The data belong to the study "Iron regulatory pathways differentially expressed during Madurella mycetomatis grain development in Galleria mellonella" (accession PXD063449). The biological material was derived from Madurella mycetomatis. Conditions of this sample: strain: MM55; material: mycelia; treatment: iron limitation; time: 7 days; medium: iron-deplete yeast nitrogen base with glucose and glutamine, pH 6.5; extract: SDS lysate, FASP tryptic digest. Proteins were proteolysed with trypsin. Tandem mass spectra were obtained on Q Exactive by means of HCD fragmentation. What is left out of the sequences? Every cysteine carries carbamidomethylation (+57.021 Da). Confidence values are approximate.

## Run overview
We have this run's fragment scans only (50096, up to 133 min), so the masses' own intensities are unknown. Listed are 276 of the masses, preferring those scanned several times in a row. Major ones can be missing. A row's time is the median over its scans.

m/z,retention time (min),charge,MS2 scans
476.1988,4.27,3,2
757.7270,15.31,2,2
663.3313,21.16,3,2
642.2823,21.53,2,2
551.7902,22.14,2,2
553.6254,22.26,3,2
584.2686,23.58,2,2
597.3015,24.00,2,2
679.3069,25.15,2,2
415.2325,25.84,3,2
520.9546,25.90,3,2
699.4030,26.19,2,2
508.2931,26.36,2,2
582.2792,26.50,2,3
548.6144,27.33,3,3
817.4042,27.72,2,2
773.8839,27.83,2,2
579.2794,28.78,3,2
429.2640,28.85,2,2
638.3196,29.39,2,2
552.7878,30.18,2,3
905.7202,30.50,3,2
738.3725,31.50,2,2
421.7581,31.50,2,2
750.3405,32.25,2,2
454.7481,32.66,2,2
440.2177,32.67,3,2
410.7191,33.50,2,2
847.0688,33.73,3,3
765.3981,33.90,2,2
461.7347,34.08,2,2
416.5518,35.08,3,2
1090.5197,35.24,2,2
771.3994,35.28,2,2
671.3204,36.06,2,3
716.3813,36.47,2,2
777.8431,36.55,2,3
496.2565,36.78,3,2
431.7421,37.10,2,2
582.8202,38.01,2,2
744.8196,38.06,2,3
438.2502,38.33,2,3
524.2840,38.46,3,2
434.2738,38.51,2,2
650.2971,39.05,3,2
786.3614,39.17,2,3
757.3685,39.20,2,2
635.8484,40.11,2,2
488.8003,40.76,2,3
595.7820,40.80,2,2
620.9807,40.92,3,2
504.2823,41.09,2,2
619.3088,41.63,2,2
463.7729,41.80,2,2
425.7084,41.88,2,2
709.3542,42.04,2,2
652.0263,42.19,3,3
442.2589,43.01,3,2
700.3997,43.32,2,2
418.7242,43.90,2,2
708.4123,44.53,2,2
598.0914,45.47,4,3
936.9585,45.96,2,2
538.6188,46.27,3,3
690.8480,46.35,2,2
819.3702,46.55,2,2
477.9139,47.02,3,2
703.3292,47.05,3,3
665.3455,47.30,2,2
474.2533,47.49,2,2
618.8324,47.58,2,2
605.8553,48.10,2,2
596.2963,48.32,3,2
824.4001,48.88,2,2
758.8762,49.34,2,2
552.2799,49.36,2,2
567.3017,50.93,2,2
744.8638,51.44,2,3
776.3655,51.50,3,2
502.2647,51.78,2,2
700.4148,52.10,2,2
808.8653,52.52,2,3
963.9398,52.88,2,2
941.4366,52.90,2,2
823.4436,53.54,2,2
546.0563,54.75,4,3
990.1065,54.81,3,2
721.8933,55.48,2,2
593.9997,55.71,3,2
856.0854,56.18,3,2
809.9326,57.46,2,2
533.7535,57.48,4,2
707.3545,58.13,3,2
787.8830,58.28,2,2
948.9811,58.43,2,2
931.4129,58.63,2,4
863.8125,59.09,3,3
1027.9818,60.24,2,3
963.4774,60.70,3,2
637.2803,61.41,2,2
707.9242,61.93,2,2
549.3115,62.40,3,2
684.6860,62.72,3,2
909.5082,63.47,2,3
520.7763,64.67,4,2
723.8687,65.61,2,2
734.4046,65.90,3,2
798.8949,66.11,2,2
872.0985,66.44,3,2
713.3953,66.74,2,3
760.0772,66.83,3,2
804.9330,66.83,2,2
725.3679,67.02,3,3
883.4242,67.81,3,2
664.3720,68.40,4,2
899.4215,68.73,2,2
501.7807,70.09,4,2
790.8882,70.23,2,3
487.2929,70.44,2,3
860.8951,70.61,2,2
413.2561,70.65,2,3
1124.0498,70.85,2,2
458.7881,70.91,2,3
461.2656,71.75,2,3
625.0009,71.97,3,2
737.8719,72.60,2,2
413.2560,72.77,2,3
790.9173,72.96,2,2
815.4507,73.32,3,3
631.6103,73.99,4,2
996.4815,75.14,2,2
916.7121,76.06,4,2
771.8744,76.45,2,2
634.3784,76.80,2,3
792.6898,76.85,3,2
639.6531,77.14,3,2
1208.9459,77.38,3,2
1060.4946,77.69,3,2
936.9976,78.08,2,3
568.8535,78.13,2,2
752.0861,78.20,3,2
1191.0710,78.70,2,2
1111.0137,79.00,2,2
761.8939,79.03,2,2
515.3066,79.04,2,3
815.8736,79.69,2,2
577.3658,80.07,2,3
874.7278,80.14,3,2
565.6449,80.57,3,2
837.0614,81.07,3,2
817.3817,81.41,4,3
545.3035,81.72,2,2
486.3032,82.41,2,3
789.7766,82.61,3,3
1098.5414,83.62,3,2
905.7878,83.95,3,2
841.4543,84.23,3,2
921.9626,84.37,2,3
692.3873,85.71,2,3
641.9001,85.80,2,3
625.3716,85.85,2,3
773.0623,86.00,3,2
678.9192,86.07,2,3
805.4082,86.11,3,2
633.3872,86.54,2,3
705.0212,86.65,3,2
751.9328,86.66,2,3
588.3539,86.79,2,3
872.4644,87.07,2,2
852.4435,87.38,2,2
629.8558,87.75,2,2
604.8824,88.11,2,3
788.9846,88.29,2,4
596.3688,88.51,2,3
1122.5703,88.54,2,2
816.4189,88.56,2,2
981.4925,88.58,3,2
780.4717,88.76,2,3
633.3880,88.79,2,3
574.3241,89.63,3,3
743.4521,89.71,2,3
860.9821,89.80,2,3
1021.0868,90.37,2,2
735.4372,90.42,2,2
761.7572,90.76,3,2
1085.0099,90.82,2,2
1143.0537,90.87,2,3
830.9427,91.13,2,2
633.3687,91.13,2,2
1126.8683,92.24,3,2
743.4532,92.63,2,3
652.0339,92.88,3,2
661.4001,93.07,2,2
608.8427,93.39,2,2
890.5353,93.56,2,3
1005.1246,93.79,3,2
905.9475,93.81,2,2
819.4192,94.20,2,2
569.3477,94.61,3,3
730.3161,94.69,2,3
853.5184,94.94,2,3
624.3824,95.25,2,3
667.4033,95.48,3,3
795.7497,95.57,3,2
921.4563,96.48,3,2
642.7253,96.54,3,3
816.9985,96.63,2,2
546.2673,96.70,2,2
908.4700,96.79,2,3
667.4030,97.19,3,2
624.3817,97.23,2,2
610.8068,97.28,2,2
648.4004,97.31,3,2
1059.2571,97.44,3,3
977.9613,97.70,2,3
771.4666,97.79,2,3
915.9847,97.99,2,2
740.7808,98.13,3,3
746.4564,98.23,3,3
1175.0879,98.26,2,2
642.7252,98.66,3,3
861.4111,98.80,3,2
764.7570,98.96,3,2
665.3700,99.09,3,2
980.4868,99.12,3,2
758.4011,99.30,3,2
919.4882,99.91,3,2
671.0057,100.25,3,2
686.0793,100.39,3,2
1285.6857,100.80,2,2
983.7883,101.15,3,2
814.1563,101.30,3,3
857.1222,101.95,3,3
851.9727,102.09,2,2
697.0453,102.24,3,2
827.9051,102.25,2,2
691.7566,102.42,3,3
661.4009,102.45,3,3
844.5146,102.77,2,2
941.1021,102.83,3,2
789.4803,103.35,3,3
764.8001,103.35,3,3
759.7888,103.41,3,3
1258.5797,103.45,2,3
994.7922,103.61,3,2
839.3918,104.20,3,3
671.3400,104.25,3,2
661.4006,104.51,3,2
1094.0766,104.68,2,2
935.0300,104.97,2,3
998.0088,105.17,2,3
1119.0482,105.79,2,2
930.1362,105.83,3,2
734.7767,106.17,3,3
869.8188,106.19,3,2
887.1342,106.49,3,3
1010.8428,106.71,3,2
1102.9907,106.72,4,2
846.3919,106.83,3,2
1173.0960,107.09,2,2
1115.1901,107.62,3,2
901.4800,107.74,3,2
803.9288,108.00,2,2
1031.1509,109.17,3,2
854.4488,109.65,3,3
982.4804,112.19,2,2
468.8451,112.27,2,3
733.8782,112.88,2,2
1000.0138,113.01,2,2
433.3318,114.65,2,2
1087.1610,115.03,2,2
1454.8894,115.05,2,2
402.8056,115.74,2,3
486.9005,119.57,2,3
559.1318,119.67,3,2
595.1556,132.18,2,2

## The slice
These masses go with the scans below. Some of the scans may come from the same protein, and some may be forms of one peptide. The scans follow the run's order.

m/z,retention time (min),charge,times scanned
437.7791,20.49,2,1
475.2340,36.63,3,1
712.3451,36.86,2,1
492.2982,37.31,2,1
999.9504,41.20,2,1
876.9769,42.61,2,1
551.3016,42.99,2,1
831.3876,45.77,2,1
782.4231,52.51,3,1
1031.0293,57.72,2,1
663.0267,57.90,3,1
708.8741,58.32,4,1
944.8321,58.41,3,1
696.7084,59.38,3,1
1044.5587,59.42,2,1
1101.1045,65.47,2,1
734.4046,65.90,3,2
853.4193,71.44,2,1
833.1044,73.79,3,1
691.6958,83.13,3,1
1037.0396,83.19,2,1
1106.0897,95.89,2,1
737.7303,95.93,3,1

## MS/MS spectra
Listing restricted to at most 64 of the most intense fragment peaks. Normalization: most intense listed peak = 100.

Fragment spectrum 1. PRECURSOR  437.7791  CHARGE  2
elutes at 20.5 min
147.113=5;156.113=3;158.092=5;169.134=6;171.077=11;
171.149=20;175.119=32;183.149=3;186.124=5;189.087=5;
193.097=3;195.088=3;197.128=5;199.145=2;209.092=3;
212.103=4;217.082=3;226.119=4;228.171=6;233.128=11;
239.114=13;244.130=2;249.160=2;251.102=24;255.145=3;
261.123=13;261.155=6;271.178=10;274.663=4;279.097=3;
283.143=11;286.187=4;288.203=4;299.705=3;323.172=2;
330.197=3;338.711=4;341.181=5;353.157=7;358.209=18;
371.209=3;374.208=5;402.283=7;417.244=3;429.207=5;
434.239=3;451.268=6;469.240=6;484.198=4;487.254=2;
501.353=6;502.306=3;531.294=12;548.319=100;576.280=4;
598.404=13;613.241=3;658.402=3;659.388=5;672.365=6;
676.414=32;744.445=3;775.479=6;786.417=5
Peak assignments: y1 +R at 175.119, y2 +L at 288.203, y3 +Y at 451.268, y4 +P at 548.319, y4^2 at 274.663, y5 +K at 676.414, y5^2 at 338.711, y6 +V at 775.479, b2 +VV at 199.145, y1-17 at 158.092, y2-17 at 271.178, y3-17 at 434.239, y4-17 at 531.294, y5-17 at 659.388, y5-17^2 at 330.197, a2 at 171.149, VK internal at 228.171, PY-28 internal at 233.128, PY internal at 261.123, PYL internal at 374.208, KPYL internal at 502.306
Interpretation: VVKPYLR (0.99)
Source protein: Mitochondrial peroxiredoxin PRX1 (MMYC01_202536, A0A175W8P5)

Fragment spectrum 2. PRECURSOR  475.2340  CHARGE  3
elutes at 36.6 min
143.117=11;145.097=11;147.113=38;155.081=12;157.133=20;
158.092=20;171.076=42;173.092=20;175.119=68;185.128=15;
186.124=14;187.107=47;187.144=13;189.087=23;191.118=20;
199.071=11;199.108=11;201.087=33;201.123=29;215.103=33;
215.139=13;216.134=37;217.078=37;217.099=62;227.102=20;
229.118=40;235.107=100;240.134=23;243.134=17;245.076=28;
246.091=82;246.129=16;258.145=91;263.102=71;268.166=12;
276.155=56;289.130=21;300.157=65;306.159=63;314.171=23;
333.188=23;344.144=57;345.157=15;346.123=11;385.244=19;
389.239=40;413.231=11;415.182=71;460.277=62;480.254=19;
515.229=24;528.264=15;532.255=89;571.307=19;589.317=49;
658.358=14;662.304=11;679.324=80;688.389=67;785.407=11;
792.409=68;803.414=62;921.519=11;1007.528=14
Peak assignments: y1 +R at 175.119, y2 +M at 306.159, y4 +PE at 532.255, y5 +F at 679.324, y6 +I at 792.409, y8 +SK at 1007.528, b2 +TD at 217.078, b3 +E at 346.123, y1-17 at 158.092, y2-17 at 289.130, y4-17 at 515.229, y5-17 at 662.304, b2-18 at 199.071, a2 at 189.087
Interpretation: TDEASKIFPEMR (0.99)
Source protein: Mitochondrial peroxiredoxin PRX1 (MMYC01_202536, A0A175W8P5)

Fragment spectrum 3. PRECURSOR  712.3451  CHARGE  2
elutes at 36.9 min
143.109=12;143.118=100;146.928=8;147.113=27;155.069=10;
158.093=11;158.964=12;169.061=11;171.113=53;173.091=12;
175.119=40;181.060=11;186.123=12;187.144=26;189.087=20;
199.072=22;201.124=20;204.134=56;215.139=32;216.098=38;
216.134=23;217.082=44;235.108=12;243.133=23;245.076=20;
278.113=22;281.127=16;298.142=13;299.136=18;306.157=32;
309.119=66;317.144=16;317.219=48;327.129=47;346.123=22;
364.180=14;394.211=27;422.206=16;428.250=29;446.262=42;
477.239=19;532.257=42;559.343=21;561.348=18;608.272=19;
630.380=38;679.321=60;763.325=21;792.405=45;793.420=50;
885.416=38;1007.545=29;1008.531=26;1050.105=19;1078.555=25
Same neutral mass as scan 2, at another charge and at about the same time. Recurring here: that scan's b2, b3, y1, y2, y4, y5, y6 and y8.
Peak assignments: y1 +R at 175.119, y2 +M at 306.157, y4 +PE at 532.257, y5 +F at 679.321, y6 +I at 792.405, y8 +SK at 1007.545, y9 +A at 1078.555, b2 +TD at 217.082, b3 +E at 346.123, y1-17 at 158.093, b2-18 at 199.072, b7-18^2 at 364.180, a2 at 189.087
Interpretation: TDEASKIFPEMR (0.99)
Source protein: Mitochondrial peroxiredoxin PRX1 (MMYC01_202536, A0A175W8P5)

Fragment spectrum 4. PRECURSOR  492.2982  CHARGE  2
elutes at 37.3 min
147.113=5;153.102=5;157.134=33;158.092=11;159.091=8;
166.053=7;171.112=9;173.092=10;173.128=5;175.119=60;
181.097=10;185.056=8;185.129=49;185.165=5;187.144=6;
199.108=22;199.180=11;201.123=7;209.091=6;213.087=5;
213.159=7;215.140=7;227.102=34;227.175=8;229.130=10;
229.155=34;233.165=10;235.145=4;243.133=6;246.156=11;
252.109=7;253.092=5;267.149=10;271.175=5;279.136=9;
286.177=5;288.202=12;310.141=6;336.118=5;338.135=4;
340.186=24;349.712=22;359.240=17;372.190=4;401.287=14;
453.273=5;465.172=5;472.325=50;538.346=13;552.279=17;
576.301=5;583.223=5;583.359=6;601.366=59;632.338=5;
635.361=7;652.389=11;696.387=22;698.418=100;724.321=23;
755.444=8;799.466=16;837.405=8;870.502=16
Peak assignments: y1 +R at 175.119, y2 +A at 246.156, y3 +I at 359.240, y4 +L at 472.325, y5 +E at 601.366, y6 +P at 698.418, y6^2 at 349.712, y7 +T at 799.466, y8 +A at 870.502, b2 +LA at 185.129, b3 +T at 286.177, y1-17 at 158.092, y2-17 at 229.130, y5-18 at 583.359, a2 at 157.134, TP-28 internal at 171.112, AT internal at 173.092, TP-18 internal at 181.097, TP internal at 199.108, LI-28 internal at 199.180, PE-18 internal at 209.091, EL-28 internal at 215.140, PE internal at 227.102, LI internal at 227.175, EL internal at 243.133, PEL internal at 340.186, PELI internal at 453.273
Interpretation: LATPELIAR (0.99)
Source protein: Bifunctional purine biosynthetic protein ADE1 (MMYC01_206580, A0A175W0D7)

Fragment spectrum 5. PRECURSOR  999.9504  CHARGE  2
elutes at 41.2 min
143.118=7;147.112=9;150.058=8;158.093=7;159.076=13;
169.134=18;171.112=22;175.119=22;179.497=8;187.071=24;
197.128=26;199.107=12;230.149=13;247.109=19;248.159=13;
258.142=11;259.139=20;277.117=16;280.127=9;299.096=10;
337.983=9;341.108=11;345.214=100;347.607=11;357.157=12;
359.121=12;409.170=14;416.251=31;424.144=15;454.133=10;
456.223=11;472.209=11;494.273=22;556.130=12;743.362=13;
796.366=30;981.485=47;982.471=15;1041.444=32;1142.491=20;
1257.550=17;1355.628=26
Peak assignments: y1 +K at 147.112, y2 +T at 248.159, y3 +P at 345.214, y4 +A at 416.251, y7 +GCY at 796.366, y10 +GGM at 1041.444, y11 +T at 1142.491, b2 +IG at 171.112, b5 +EGD at 472.209, b8 +TGL at 743.362, y2-18 at 230.149, a2 at 143.118, GEGD internal at 359.121
Interpretation: IGEGDTGLNTGGMGCYAPTK (0.99)
Source protein: Bifunctional purine biosynthetic protein ADE1 (MMYC01_206580, A0A175W0D7)

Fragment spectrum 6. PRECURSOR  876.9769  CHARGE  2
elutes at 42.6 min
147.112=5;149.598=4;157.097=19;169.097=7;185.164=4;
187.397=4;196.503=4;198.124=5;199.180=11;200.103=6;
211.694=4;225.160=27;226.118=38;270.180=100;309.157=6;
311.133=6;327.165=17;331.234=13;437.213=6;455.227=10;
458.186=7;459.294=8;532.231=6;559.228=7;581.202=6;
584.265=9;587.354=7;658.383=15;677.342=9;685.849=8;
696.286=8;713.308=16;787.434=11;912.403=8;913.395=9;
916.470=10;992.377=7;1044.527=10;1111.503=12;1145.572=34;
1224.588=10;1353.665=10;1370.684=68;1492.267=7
Peak assignments: y1 +K at 147.112, y3 +AL at 331.234, y4 +Q at 459.294, y5 +Q at 587.354, y6 +A at 658.383, y7 +E at 787.434, y8 +E at 916.470, y9 +Q at 1044.527, y10 +T at 1145.572, y12 +PQ at 1370.684, y12^2 at 685.849, b2 +GV at 157.097, b3 +I at 270.180, y12-17 at 1353.665, y12-17^2 at 677.342, PQ-28 internal at 198.124, AQ internal at 200.103, PQ internal at 226.118, PQT-18 internal at 309.157, PQT internal at 327.165, QEEA internal at 458.186, PQTQE internal at 584.265, PQTQEE internal at 713.308
Interpretation: GVIIPQTQEEAQQALK (0.99)
Source protein: Bifunctional purine biosynthetic protein ADE1 (MMYC01_206580, A0A175W0D7)

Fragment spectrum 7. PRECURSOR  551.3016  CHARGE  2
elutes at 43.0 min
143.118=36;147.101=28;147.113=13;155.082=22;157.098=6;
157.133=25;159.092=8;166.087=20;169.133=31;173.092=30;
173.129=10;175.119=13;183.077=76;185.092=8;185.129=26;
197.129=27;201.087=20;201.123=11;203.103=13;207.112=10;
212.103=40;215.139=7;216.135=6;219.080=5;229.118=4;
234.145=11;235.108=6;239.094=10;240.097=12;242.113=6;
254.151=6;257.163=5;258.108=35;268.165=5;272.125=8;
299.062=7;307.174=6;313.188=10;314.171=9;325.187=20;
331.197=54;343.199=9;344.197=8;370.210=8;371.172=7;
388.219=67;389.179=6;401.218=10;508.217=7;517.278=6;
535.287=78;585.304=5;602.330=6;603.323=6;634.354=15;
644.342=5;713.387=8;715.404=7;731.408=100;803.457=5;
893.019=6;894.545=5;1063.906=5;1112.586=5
Peak assignments: y1 +K at 147.113, y2 +S at 234.145, y3 +P at 331.197, y4 +G at 388.219, y5 +F at 535.287, y6 +V at 634.354, y7 +P at 731.408, b2 +EA at 201.087, b3 +G at 258.108, y2-18 at 216.135, y3-18 at 313.188, y3-17 at 314.171, y4-18 at 370.210, y5-18 at 517.278, b2-18 at 183.077, b3-18 at 240.097, a2 at 173.092, GP internal at 155.082, PS-28 internal at 157.098, PV-28 internal at 169.133, PS internal at 185.092, PV internal at 197.129, GPS internal at 242.113, GIP internal at 268.165, PVF internal at 344.197, FGPS internal at 389.179, PVFG internal at 401.218, PVFGPS internal at 585.304
Interpretation: EAGIPVFGPSK (0.99)
Source protein: Bifunctional purine biosynthetic protein ADE1 (MMYC01_206580, A0A175W0D7)

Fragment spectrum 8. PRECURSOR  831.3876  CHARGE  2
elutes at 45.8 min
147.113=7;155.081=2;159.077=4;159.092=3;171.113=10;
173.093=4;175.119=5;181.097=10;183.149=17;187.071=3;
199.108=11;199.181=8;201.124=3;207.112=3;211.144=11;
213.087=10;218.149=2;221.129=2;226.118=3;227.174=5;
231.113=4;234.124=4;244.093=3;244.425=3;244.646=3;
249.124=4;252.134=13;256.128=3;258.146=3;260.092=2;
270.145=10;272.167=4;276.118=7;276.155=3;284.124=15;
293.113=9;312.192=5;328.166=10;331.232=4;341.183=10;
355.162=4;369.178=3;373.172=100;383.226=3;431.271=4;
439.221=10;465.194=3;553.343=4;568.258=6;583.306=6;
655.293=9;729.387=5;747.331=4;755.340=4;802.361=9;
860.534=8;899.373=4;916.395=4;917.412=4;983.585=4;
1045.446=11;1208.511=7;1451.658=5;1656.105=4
Peak assignments: y1 +K at 147.113, y2 +E at 276.155, y3 +Y at 439.221, y4 +E at 568.258, y5 +S at 655.293, y6 +F at 802.361, y8 +EN at 1045.446, y9 +Y at 1208.511, b2 +IP at 211.144, b3 +T at 312.192, b4 +A at 383.226, y2-18 at 258.146, y7-17 at 899.373, a2 at 183.149, PTA-18 internal at 252.134, PTA internal at 270.145, PTAA internal at 341.183
Interpretation: IPTAAYENFSEYEK (0.99)
Source protein: Bifunctional purine biosynthetic protein ADE1 (MMYC01_206580, A0A175W0D7)

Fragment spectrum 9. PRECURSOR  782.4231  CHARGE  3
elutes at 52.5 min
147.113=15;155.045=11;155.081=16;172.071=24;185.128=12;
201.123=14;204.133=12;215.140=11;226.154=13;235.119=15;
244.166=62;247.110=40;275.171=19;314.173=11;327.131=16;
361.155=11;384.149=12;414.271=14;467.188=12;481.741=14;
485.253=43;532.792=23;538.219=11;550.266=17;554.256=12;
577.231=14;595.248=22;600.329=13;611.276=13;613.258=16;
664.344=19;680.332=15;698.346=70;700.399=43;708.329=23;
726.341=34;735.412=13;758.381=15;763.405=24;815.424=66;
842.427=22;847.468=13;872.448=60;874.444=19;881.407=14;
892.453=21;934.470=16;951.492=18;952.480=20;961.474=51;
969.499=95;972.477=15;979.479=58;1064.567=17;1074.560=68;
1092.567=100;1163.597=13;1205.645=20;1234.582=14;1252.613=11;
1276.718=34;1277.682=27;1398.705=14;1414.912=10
Peak assignments: y1 +K at 147.113, y2 +P at 244.166, y4 +GL at 414.271, y8 at 700.399, y9 +N(deam) at 815.424, y10 +G at 872.448, y11 +P at 969.499, y11^2 at 485.253, b2 +LT at 215.140, b6 at 664.344, b7 +V at 763.405, b8 +E at 892.453, b9 +S at 979.479, b10 +I at 1092.567, b11 +I at 1205.645, y2-18 at 226.154, y11-18 at 951.492, y11-17 at 952.480, b8-18 at 874.444, b9-18 at 961.474, b10-18 at 1074.560, a7 at 735.412, a10 at 1064.567, PG internal at 155.081, IA internal at 185.128, SI internal at 201.123, PH internal at 235.119, PGN(deam)G internal at 327.131, PGN(deam)GG internal at 384.149
Interpretation: LTQSPHVESIIAVPGN(deam)GGTAGLPK selected as M+1 (0.90)
Source protein: Bifunctional purine biosynthetic protein ADE1 (MMYC01_206580, A0A175W0D7)

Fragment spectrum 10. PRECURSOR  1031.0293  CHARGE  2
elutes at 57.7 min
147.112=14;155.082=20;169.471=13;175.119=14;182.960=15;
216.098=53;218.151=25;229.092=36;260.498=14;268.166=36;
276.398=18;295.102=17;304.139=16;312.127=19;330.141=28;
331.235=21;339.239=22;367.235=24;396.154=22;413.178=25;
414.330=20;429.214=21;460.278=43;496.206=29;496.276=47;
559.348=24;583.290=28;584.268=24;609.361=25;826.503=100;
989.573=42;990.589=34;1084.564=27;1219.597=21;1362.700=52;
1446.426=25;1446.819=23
Peak assignments: y1 +K at 147.112, y2 +A at 218.151, y3 +L at 331.235, y4 +E at 460.278, y5 +V at 559.348, y8 +PGL at 826.503, y9 +Y at 989.573, b4 at 429.214, b6-18 at 583.290, b6-17 at 584.268, PGL internal at 268.166, TNN internal at 330.141, PGLV internal at 367.235, PGLVE internal at 496.276, PGLVEL internal at 609.361
Interpretation: VTNNTAVAADDYPGLVELAK (0.90)
Source protein: Bifunctional purine biosynthetic protein ADE1 (MMYC01_206580, A0A175W0D7)

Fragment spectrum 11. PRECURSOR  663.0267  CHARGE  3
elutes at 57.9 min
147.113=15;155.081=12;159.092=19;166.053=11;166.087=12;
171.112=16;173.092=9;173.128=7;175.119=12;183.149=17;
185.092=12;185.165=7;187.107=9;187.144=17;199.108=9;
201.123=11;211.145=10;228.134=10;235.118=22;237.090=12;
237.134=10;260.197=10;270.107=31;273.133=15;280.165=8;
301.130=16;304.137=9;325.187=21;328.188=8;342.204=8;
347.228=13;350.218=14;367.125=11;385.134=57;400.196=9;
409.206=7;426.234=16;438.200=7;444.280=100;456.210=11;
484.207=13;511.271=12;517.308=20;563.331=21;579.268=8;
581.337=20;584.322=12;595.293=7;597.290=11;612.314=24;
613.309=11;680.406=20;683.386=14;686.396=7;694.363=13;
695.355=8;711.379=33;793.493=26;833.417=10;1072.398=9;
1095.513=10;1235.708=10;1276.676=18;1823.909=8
Peak assignments: y1 +K at 147.113, y2 +I at 260.197, y3 +S at 347.228, y4 +P at 444.280, y5 +H at 581.337, y6 +V at 680.406, y7 +I at 793.493, y12 at 1276.676, b2 +TP at 199.108, b4 +IN at 426.234, b5 +W at 612.314, b6 +V at 711.379, b10 at 1095.513, y5-18 at 563.331, b4-17 at 409.206, b5-17 at 595.293, a2 at 171.112, a5 at 584.322, a6 at 683.386, PG internal at 155.081, SI-28 internal at 173.128, PI-28 internal at 183.149, PS internal at 185.092, SI internal at 201.123, PI internal at 211.145, IN internal at 228.134, HP internal at 235.118, VH internal at 237.134, PGD internal at 270.107, NW-28 internal at 273.133, NW internal at 301.130, PIN internal at 325.187, DVI internal at 328.188, IVH internal at 350.218, PGDD internal at 385.134, NWV internal at 400.196, PGDDV internal at 484.207, PGDDVI internal at 597.290, imm(W) at 159.092
Interpretation: TPINWVPGDDVIVHPSIK (0.99)
Source protein: Mitochondrial peroxiredoxin PRX1 (MMYC01_202536, A0A175W8P5)

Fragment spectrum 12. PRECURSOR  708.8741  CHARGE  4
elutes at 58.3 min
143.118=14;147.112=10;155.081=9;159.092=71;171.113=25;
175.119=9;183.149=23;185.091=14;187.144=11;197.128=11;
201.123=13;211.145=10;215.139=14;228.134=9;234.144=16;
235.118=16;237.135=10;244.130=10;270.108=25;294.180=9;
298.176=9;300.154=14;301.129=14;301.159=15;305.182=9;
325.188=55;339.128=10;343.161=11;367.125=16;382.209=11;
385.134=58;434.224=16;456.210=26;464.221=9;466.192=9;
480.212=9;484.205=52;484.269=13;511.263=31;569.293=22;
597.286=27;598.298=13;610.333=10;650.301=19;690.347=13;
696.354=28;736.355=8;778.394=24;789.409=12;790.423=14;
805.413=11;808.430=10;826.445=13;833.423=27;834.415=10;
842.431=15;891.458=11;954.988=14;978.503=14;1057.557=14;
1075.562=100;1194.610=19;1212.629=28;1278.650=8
Peak assignments: y1 +K at 147.112, y2 +S at 234.144, y3 +A at 305.182, y4 +E at 434.224, y6 +TD at 650.301, y7 +K at 778.394, y9 +SI at 978.503, y10 +P at 1075.562, y11 +H at 1212.629, b2 +IT at 215.139, b7 at 826.445, b11 at 1194.610, y10-18 at 1057.557, y11-17^2 at 598.298, b2-18 at 197.128, b3-18 at 298.176, b7-18 at 808.430, a2 at 187.144, PGD internal at 270.108, TTP internal at 300.154, PIN internal at 325.188, PGDD internal at 385.134, PGDDV internal at 484.205, PINW internal at 511.263, PGDDVI internal at 597.286, PINWV internal at 610.333, imm(W) at 159.092
Interpretation: ITTPINWVPGDDVIVHPSIKTDEASK (0.90)
Source protein: Mitochondrial peroxiredoxin PRX1 (MMYC01_202536, A0A175W8P5)

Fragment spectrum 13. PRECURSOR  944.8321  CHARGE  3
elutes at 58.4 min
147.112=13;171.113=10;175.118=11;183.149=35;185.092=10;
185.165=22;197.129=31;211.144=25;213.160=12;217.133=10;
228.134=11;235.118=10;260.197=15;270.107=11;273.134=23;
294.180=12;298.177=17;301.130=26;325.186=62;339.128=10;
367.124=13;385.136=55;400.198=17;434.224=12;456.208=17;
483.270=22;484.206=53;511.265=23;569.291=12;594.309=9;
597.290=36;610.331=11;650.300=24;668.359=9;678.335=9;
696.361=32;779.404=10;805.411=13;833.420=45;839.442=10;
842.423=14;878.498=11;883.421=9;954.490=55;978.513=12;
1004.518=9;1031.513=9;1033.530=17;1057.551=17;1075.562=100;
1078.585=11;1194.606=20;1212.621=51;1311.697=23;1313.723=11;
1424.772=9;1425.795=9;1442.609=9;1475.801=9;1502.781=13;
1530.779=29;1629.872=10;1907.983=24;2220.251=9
The same neutral mass as scan 12, at another charge and at about the same time. Shared peaks include that scan's b11, y1, y4, y6, y9, y10 and y11.
Peak assignments: y1 +K at 147.112, y4 +EAS at 434.224, y6 +TD at 650.300, y9 +SIK at 978.513, y10 +P at 1075.562, y11 +H at 1212.621, y12 +V at 1311.697, y13 +I at 1424.772, y18 at 1907.983, y18^2 at 954.490, b11 at 1194.606, y10-18 at 1057.551, b2-18 at 197.129, b3-18 at 298.177, PGD internal at 270.107, PIN internal at 325.186, PGDD internal at 385.136, NWV internal at 400.198, PGDDV internal at 484.206, PINW internal at 511.265, PGDDVI internal at 597.290, PINWV internal at 610.331
Interpretation: ITTPINWVPGDDVIVHPSIKTDEASK (0.90)
Source protein: Mitochondrial peroxiredoxin PRX1 (MMYC01_202536, A0A175W8P5)

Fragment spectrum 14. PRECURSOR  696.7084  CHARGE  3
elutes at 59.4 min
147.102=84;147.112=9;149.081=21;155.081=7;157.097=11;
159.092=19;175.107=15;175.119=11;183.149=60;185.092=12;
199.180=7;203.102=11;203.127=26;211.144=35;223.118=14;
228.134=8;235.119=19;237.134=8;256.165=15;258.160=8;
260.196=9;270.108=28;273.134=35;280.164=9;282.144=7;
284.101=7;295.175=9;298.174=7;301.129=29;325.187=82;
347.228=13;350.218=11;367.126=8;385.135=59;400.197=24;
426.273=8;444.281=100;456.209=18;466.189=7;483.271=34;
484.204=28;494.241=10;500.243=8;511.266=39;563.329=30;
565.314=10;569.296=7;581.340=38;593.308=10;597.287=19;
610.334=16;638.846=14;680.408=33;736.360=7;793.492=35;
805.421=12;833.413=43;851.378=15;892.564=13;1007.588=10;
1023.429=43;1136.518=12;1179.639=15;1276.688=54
Compared with scan 11, this peptide measures about 101.05 Da heavier. Shared peaks include scan 11's y1, y2, y3, y4, y5, y6, y7 and y12.
Peak assignments: y1 +K at 147.112, y2 +I at 260.196, y3 +S at 347.228, y4 +P at 444.281, y5 +H at 581.340, y6 +V at 680.408, y7 +I at 793.492, y8 +V at 892.564, y9 +D at 1007.588, y11 +GD at 1179.639, y12 +P at 1276.688, y12^2 at 638.846, b2 +TT at 203.102, y4-18 at 426.273, y5-18 at 563.329, b2-18 at 185.092, b3-18 at 282.144, a2 at 175.107, PGD internal at 270.108, PSI-18 internal at 280.164, PSI internal at 298.174, PIN internal at 325.187, IVH internal at 350.218, PGDD internal at 385.135, NWV internal at 400.197, PGDDV internal at 484.204, PINW internal at 511.266, PGDDVI internal at 597.287, PINWV internal at 610.334, imm(W) at 159.092
Interpretation: TTPINWVPGDDVIVHPSIK (0.99)
Source protein: Mitochondrial peroxiredoxin PRX1 (MMYC01_202536, A0A175W8P5)

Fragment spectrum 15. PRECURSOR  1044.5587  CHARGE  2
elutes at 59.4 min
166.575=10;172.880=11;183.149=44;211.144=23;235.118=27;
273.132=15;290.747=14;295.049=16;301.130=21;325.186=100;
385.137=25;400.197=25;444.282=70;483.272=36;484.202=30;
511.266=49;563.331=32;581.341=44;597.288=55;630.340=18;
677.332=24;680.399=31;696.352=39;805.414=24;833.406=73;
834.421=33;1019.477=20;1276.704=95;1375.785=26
Same neutral mass as scan 14, at another charge and at about the same time. The peaks in common include that scan's y4, y5, y6 and y12.
Peak assignments: y4 at 444.282, y5 +H at 581.341, y6 +V at 680.399, y12 at 1276.704, y13 +V at 1375.785, y5-18 at 563.331, y12-17^2 at 630.340, PIN internal at 325.186, PGDD internal at 385.137, NWV internal at 400.197, PGDDV internal at 484.202, PINW internal at 511.266, PGDDVI internal at 597.288
Interpretation: TTPINWVPGDDVIVHPSIK (0.90)
Source protein: Mitochondrial peroxiredoxin PRX1 (MMYC01_202536, A0A175W8P5)

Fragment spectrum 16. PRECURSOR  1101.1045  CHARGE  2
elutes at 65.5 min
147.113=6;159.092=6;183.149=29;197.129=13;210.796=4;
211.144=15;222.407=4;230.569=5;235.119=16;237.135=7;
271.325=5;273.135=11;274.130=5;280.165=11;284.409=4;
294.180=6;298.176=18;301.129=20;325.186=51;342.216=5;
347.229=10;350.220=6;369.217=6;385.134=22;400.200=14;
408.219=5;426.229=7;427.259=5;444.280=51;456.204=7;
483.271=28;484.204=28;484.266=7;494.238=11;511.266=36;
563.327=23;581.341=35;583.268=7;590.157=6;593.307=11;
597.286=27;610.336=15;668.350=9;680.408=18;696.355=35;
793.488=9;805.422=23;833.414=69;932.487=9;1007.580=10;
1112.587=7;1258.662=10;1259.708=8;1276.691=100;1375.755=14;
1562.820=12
Relative to scan 14, the neutral mass is about 113.09 Da heavier. The peaks in common include that scan's y1, y3, y4, y5, y6, y7, y9 and y12.
Peak assignments: y1 +K at 147.113, y3 +SI at 347.229, y4 +P at 444.280, y5 +H at 581.341, y6 +V at 680.408, y7 +I at 793.488, y9 +DV at 1007.580, y12 +PGD at 1276.691, y13 +V at 1375.755, y4-17 at 427.259, y5-18 at 563.327, y12-18 at 1258.662, b2-18 at 197.129, b3-18 at 298.176, PIN internal at 325.186, IVH internal at 350.220, PGDD internal at 385.134, NWV internal at 400.200, PGDDV internal at 484.204, PINW internal at 511.266, PGDDVI internal at 597.286, PINWV internal at 610.336, imm(W) at 159.092
Interpretation: ITTPINWVPGDDVIVHPSIK (0.90)
Source protein: Mitochondrial peroxiredoxin PRX1 (MMYC01_202536, A0A175W8P5)

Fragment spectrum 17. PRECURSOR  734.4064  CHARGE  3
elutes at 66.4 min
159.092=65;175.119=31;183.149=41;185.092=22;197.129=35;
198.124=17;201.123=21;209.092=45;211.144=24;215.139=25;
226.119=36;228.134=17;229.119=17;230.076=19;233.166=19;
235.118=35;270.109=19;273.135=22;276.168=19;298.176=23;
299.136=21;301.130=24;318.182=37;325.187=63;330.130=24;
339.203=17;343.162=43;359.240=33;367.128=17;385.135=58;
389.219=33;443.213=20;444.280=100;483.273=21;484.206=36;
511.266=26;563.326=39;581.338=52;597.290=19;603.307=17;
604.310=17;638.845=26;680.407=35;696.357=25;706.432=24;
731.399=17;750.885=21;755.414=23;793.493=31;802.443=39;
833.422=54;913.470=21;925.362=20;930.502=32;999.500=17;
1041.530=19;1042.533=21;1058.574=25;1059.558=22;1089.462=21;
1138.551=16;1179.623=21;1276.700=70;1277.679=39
The same neutral mass as scan 16, at another charge. The peaks in common include that scan's y4, y5, y6, y7 and y12.
Peak assignments: y4 at 444.280, y5 +H at 581.338, y6 +V at 680.407, y7 +I at 793.493, y11 at 1179.623, y12 +P at 1276.700, y12^2 at 638.845, b2 +IT at 215.139, y5-18 at 563.326, b2-18 at 197.129, b3-18 at 298.176, PGD internal at 270.109, PIN internal at 325.187, DDV internal at 330.130, PGDD internal at 385.135, DDVI internal at 443.213, PGDDV internal at 484.206, PINW internal at 511.266, PGDDVI internal at 597.290, imm(W) at 159.092
Interpretation: ITTPINWVPGDDVIVHPSIK (0.90)
Source protein: Mitochondrial peroxiredoxin PRX1 (MMYC01_202536, A0A175W8P5)

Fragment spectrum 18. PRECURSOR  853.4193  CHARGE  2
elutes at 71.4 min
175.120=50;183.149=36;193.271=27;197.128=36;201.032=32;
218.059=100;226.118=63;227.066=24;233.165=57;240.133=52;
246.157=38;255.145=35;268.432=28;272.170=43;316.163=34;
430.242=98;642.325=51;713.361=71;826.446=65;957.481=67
Peak assignments: y1 +R at 175.120, y2 +P at 272.170, y4 +GT at 430.242, y6 +PD at 642.325, y7 +A at 713.361, y8 +I at 826.446, y9 +M at 957.481, b2 +GC at 218.059, y2-17 at 255.145
Interpretation: GCLFTGLMIAPDGTPR (0.99)
Source protein: Bifunctional purine biosynthetic protein ADE1 (MMYC01_206580, A0A175W0D7)

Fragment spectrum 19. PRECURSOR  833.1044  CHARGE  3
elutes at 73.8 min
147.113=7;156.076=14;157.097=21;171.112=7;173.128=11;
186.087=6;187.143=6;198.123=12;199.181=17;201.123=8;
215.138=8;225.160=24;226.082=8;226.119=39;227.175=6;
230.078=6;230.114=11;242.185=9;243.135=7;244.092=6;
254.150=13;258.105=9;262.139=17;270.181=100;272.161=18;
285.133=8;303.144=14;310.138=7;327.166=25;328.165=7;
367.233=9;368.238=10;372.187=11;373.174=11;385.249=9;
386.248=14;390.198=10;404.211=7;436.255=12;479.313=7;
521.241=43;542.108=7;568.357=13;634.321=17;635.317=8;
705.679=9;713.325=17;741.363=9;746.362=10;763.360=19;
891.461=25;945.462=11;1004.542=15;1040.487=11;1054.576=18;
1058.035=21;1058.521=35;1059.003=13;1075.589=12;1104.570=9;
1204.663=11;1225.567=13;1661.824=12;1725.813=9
Relative to scan 6, this peptide measures about 744.35 Da heavier. The peaks in common include that scan's b2, b3 and y1. Moved by the same mass, divided by the ion's charge: that scan's y3 to 1075.589 (y9 here), y12^2 to 1058.035 (y18^2 here).
Peak assignments: y1 +K at 147.113, y2 +D at 262.139, y3 +Q at 390.198, y4 +M at 521.241, y5 +I at 634.321, y6 +E at 763.360, y7 +K at 891.461, y8 +L at 1004.542, y9 +A at 1075.589, y16^2 at 945.462, y18^2 +PQ at 1058.035, b2 +GV at 157.097, b3 +I at 270.181, y3-18 at 372.187, y3-17 at 373.174, a3 at 242.185, PQT internal at 327.166
Interpretation: GVIIPQTQEEAQQALKEIMQDK (0.99)
Source protein: Bifunctional purine biosynthetic protein ADE1 (MMYC01_206580, A0A175W0D7)

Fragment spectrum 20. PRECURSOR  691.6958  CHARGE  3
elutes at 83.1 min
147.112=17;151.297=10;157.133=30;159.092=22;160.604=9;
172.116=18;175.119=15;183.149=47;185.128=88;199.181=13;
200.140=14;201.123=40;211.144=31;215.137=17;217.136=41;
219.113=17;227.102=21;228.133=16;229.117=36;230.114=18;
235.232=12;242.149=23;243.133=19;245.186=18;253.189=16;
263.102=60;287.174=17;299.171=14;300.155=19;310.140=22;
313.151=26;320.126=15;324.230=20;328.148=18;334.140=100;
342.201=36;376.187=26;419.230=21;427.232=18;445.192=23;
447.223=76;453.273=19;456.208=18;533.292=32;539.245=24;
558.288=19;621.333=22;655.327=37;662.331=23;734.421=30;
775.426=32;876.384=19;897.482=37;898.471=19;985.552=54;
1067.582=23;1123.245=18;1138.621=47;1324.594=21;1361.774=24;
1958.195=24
Peak assignments: y1 +K at 147.112, y5 at 533.292, y6 +E at 662.331, y7 +L at 775.426, y9 +PL at 985.552, b3 +FGD at 320.126, b8 at 876.384, y2-18 at 200.140, y2-17 at 201.123
Interpretation: FGDPETQTVLPLLESDLAK (0.90)
Source protein: Bifunctional purine biosynthetic protein ADE1 (MMYC01_206580, A0A175W0D7)
Likely co-fragmented peptide: MIAGLYLGEIFR, charge 2, m/z 691.88; its peaks: y1 at 175.119, y5 at 621.333, y6 at 734.421, y7 at 897.482, y9 at 1067.582, y10 at 1138.621

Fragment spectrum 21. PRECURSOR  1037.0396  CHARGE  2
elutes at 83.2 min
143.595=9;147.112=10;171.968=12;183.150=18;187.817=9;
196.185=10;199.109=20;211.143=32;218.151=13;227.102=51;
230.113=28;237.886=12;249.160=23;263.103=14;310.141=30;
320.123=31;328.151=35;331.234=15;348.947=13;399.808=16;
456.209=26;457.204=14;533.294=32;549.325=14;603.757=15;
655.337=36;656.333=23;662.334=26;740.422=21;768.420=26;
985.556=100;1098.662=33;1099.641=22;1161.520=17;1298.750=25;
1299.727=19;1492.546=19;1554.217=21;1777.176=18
Same neutral mass as scan 20, in a different charge state and at about the same time. The peaks in common include scan 20's b3, y1, y5, y6 and y9.
Peak assignments: y1 +K at 147.112, y2 +A at 218.151, y3 +L at 331.234, y5 +SD at 533.294, y6 +E at 662.334, y9 +PLL at 985.556, y12 +TVL at 1298.750, b3 +FGD at 320.123, PET-18 internal at 310.141, PET internal at 328.151, PETQ internal at 456.209
Interpretation: FGDPETQTVLPLLESDLAK (0.99)
Source protein: Bifunctional purine biosynthetic protein ADE1 (MMYC01_206580, A0A175W0D7)

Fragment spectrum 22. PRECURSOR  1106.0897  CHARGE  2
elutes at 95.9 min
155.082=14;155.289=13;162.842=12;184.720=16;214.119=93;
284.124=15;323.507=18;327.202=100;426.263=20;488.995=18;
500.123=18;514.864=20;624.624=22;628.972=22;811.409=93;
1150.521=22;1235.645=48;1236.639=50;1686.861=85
Peak assignments: y7 at 811.409, y11 at 1235.645, y16 at 1686.861, b2 +VN at 214.119, b3 +L at 327.202, b4 +V at 426.263, PG internal at 155.082, GPE internal at 284.124, y11 M+1 at 1236.639
Interpretation: VNLVVPGPEAPLVDGVEGFFR (0.90)
Source protein: Bifunctional purine biosynthetic protein ADE1 (MMYC01_206580, A0A175W0D7)

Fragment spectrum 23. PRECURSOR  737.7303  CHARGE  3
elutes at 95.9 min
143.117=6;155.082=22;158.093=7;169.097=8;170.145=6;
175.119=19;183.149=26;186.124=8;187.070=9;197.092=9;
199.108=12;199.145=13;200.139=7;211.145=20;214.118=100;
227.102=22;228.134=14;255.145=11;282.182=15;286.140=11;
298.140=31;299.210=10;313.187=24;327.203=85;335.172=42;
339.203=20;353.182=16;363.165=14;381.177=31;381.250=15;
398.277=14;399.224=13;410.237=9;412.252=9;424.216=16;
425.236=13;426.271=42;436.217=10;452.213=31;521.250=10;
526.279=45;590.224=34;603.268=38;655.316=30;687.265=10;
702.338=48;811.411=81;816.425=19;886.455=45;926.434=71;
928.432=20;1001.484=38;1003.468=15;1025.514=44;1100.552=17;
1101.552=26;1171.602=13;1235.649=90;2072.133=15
The same neutral mass as scan 22, at another charge and at about the same time. Recurring here: that scan's b2, b3, b4, y7 and y11.
Peak assignments: y1 +R at 175.119, y4 +GFF at 526.279, y5 +E at 655.316, y7 +GV at 811.411, y8 +D at 926.434, y9 +V at 1025.514, y11 +PL at 1235.649, b2 +VN at 214.118, b3 +L at 327.203, b4 +V at 426.271, y1-17 at 158.093, b2-17 at 197.092, a2 at 186.124, a3 at 299.210, a4 at 398.277, PG internal at 155.082, AP internal at 169.097, PL-28 internal at 183.149, EG internal at 187.070, PE-28 internal at 199.108, VV internal at 199.145, NL-28 internal at 200.139, PL internal at 211.145, PE internal at 227.102, NL internal at 228.134, APL internal at 282.182, GVE internal at 286.140, PEA internal at 298.140, PGPE internal at 381.177, APLV internal at 381.250, PGPEA internal at 452.213
Interpretation: VNLVVPGPEAPLVDGVEGFFR (0.99)
Source protein: Bifunctional purine biosynthetic protein ADE1 (MMYC01_206580, A0A175W0D7)

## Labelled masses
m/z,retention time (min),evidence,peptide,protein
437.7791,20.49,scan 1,VVKPYLR,Mitochondrial peroxiredoxin PRX1 (A0A175W8P5)
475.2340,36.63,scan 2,TDEASKIFPEMR,Mitochondrial peroxiredoxin PRX1 (A0A175W8P5)
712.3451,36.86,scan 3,TDEASKIFPEMR,Mitochondrial peroxiredoxin PRX1 (A0A175W8P5)
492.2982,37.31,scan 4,LATPELIAR,Bifunctional purine biosynthetic protein ADE1 (A0A175W0D7)
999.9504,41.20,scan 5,IGEGDTGLNTGGMGCYAPTK,Bifunctional purine biosynthetic protein ADE1 (A0A175W0D7)
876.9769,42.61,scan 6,GVIIPQTQEEAQQALK,Bifunctional purine biosynthetic protein ADE1 (A0A175W0D7)
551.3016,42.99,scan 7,EAGIPVFGPSK,Bifunctional purine biosynthetic protein ADE1 (A0A175W0D7)
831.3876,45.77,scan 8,IPTAAYENFSEYEK,Bifunctional purine biosynthetic protein ADE1 (A0A175W0D7)
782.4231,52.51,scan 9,LTQSPHVESIIAVPGN(deam)GGTAGLPK selected as M+1,Bifunctional purine biosynthetic protein ADE1 (A0A175W0D7)
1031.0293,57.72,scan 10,VTNNTAVAADDYPGLVELAK,Bifunctional purine biosynthetic protein ADE1 (A0A175W0D7)
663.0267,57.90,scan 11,TPINWVPGDDVIVHPSIK,Mitochondrial peroxiredoxin PRX1 (A0A175W8P5)
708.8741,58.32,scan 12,ITTPINWVPGDDVIVHPSIKTDEASK,Mitochondrial peroxiredoxin PRX1 (A0A175W8P5)
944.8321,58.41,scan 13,ITTPINWVPGDDVIVHPSIKTDEASK,Mitochondrial peroxiredoxin PRX1 (A0A175W8P5)
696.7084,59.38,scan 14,TTPINWVPGDDVIVHPSIK,Mitochondrial peroxiredoxin PRX1 (A0A175W8P5)
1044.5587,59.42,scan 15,TTPINWVPGDDVIVHPSIK,Mitochondrial peroxiredoxin PRX1 (A0A175W8P5)
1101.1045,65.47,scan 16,ITTPINWVPGDDVIVHPSIK,Mitochondrial peroxiredoxin PRX1 (A0A175W8P5)
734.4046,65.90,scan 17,ITTPINWVPGDDVIVHPSIK,Mitochondrial peroxiredoxin PRX1 (A0A175W8P5)
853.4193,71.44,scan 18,GCLFTGLMIAPDGTPR,Bifunctional purine biosynthetic protein ADE1 (A0A175W0D7)
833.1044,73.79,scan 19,GVIIPQTQEEAQQALKEIMQDK,Bifunctional purine biosynthetic protein ADE1 (A0A175W0D7)
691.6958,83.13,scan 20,FGDPETQTVLPLLESDLAK,Bifunctional purine biosynthetic protein ADE1 (A0A175W0D7)
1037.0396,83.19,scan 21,FGDPETQTVLPLLESDLAK,Bifunctional purine biosynthetic protein ADE1 (A0A175W0D7)
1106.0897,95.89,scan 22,VNLVVPGPEAPLVDGVEGFFR,Bifunctional purine biosynthetic protein ADE1 (A0A175W0D7)
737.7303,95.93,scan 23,VNLVVPGPEAPLVDGVEGFFR,Bifunctional purine biosynthetic protein ADE1 (A0A175W0D7)

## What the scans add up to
- Scans 1, 2, 3, 11, 12, 13, 14, 15, 16 and 17: 6 peptides of Mitochondrial peroxiredoxin PRX1 (MMYC01_202536, A0A175W8P5). These scans cover residues 178-216 of its 224 residues.
- Scans 4, 5, 6, 7, 8, 9, 10, 18, 19, 20, 21, 22 and 23: 11 peptides of Bifunctional purine biosynthetic protein ADE1 (MMYC01_206580, A0A175W0D7). These scans cover residues 22-65, 69-100, 121-134, 158-179, 222-250, 272-287 and 295-313 of its 791 residues.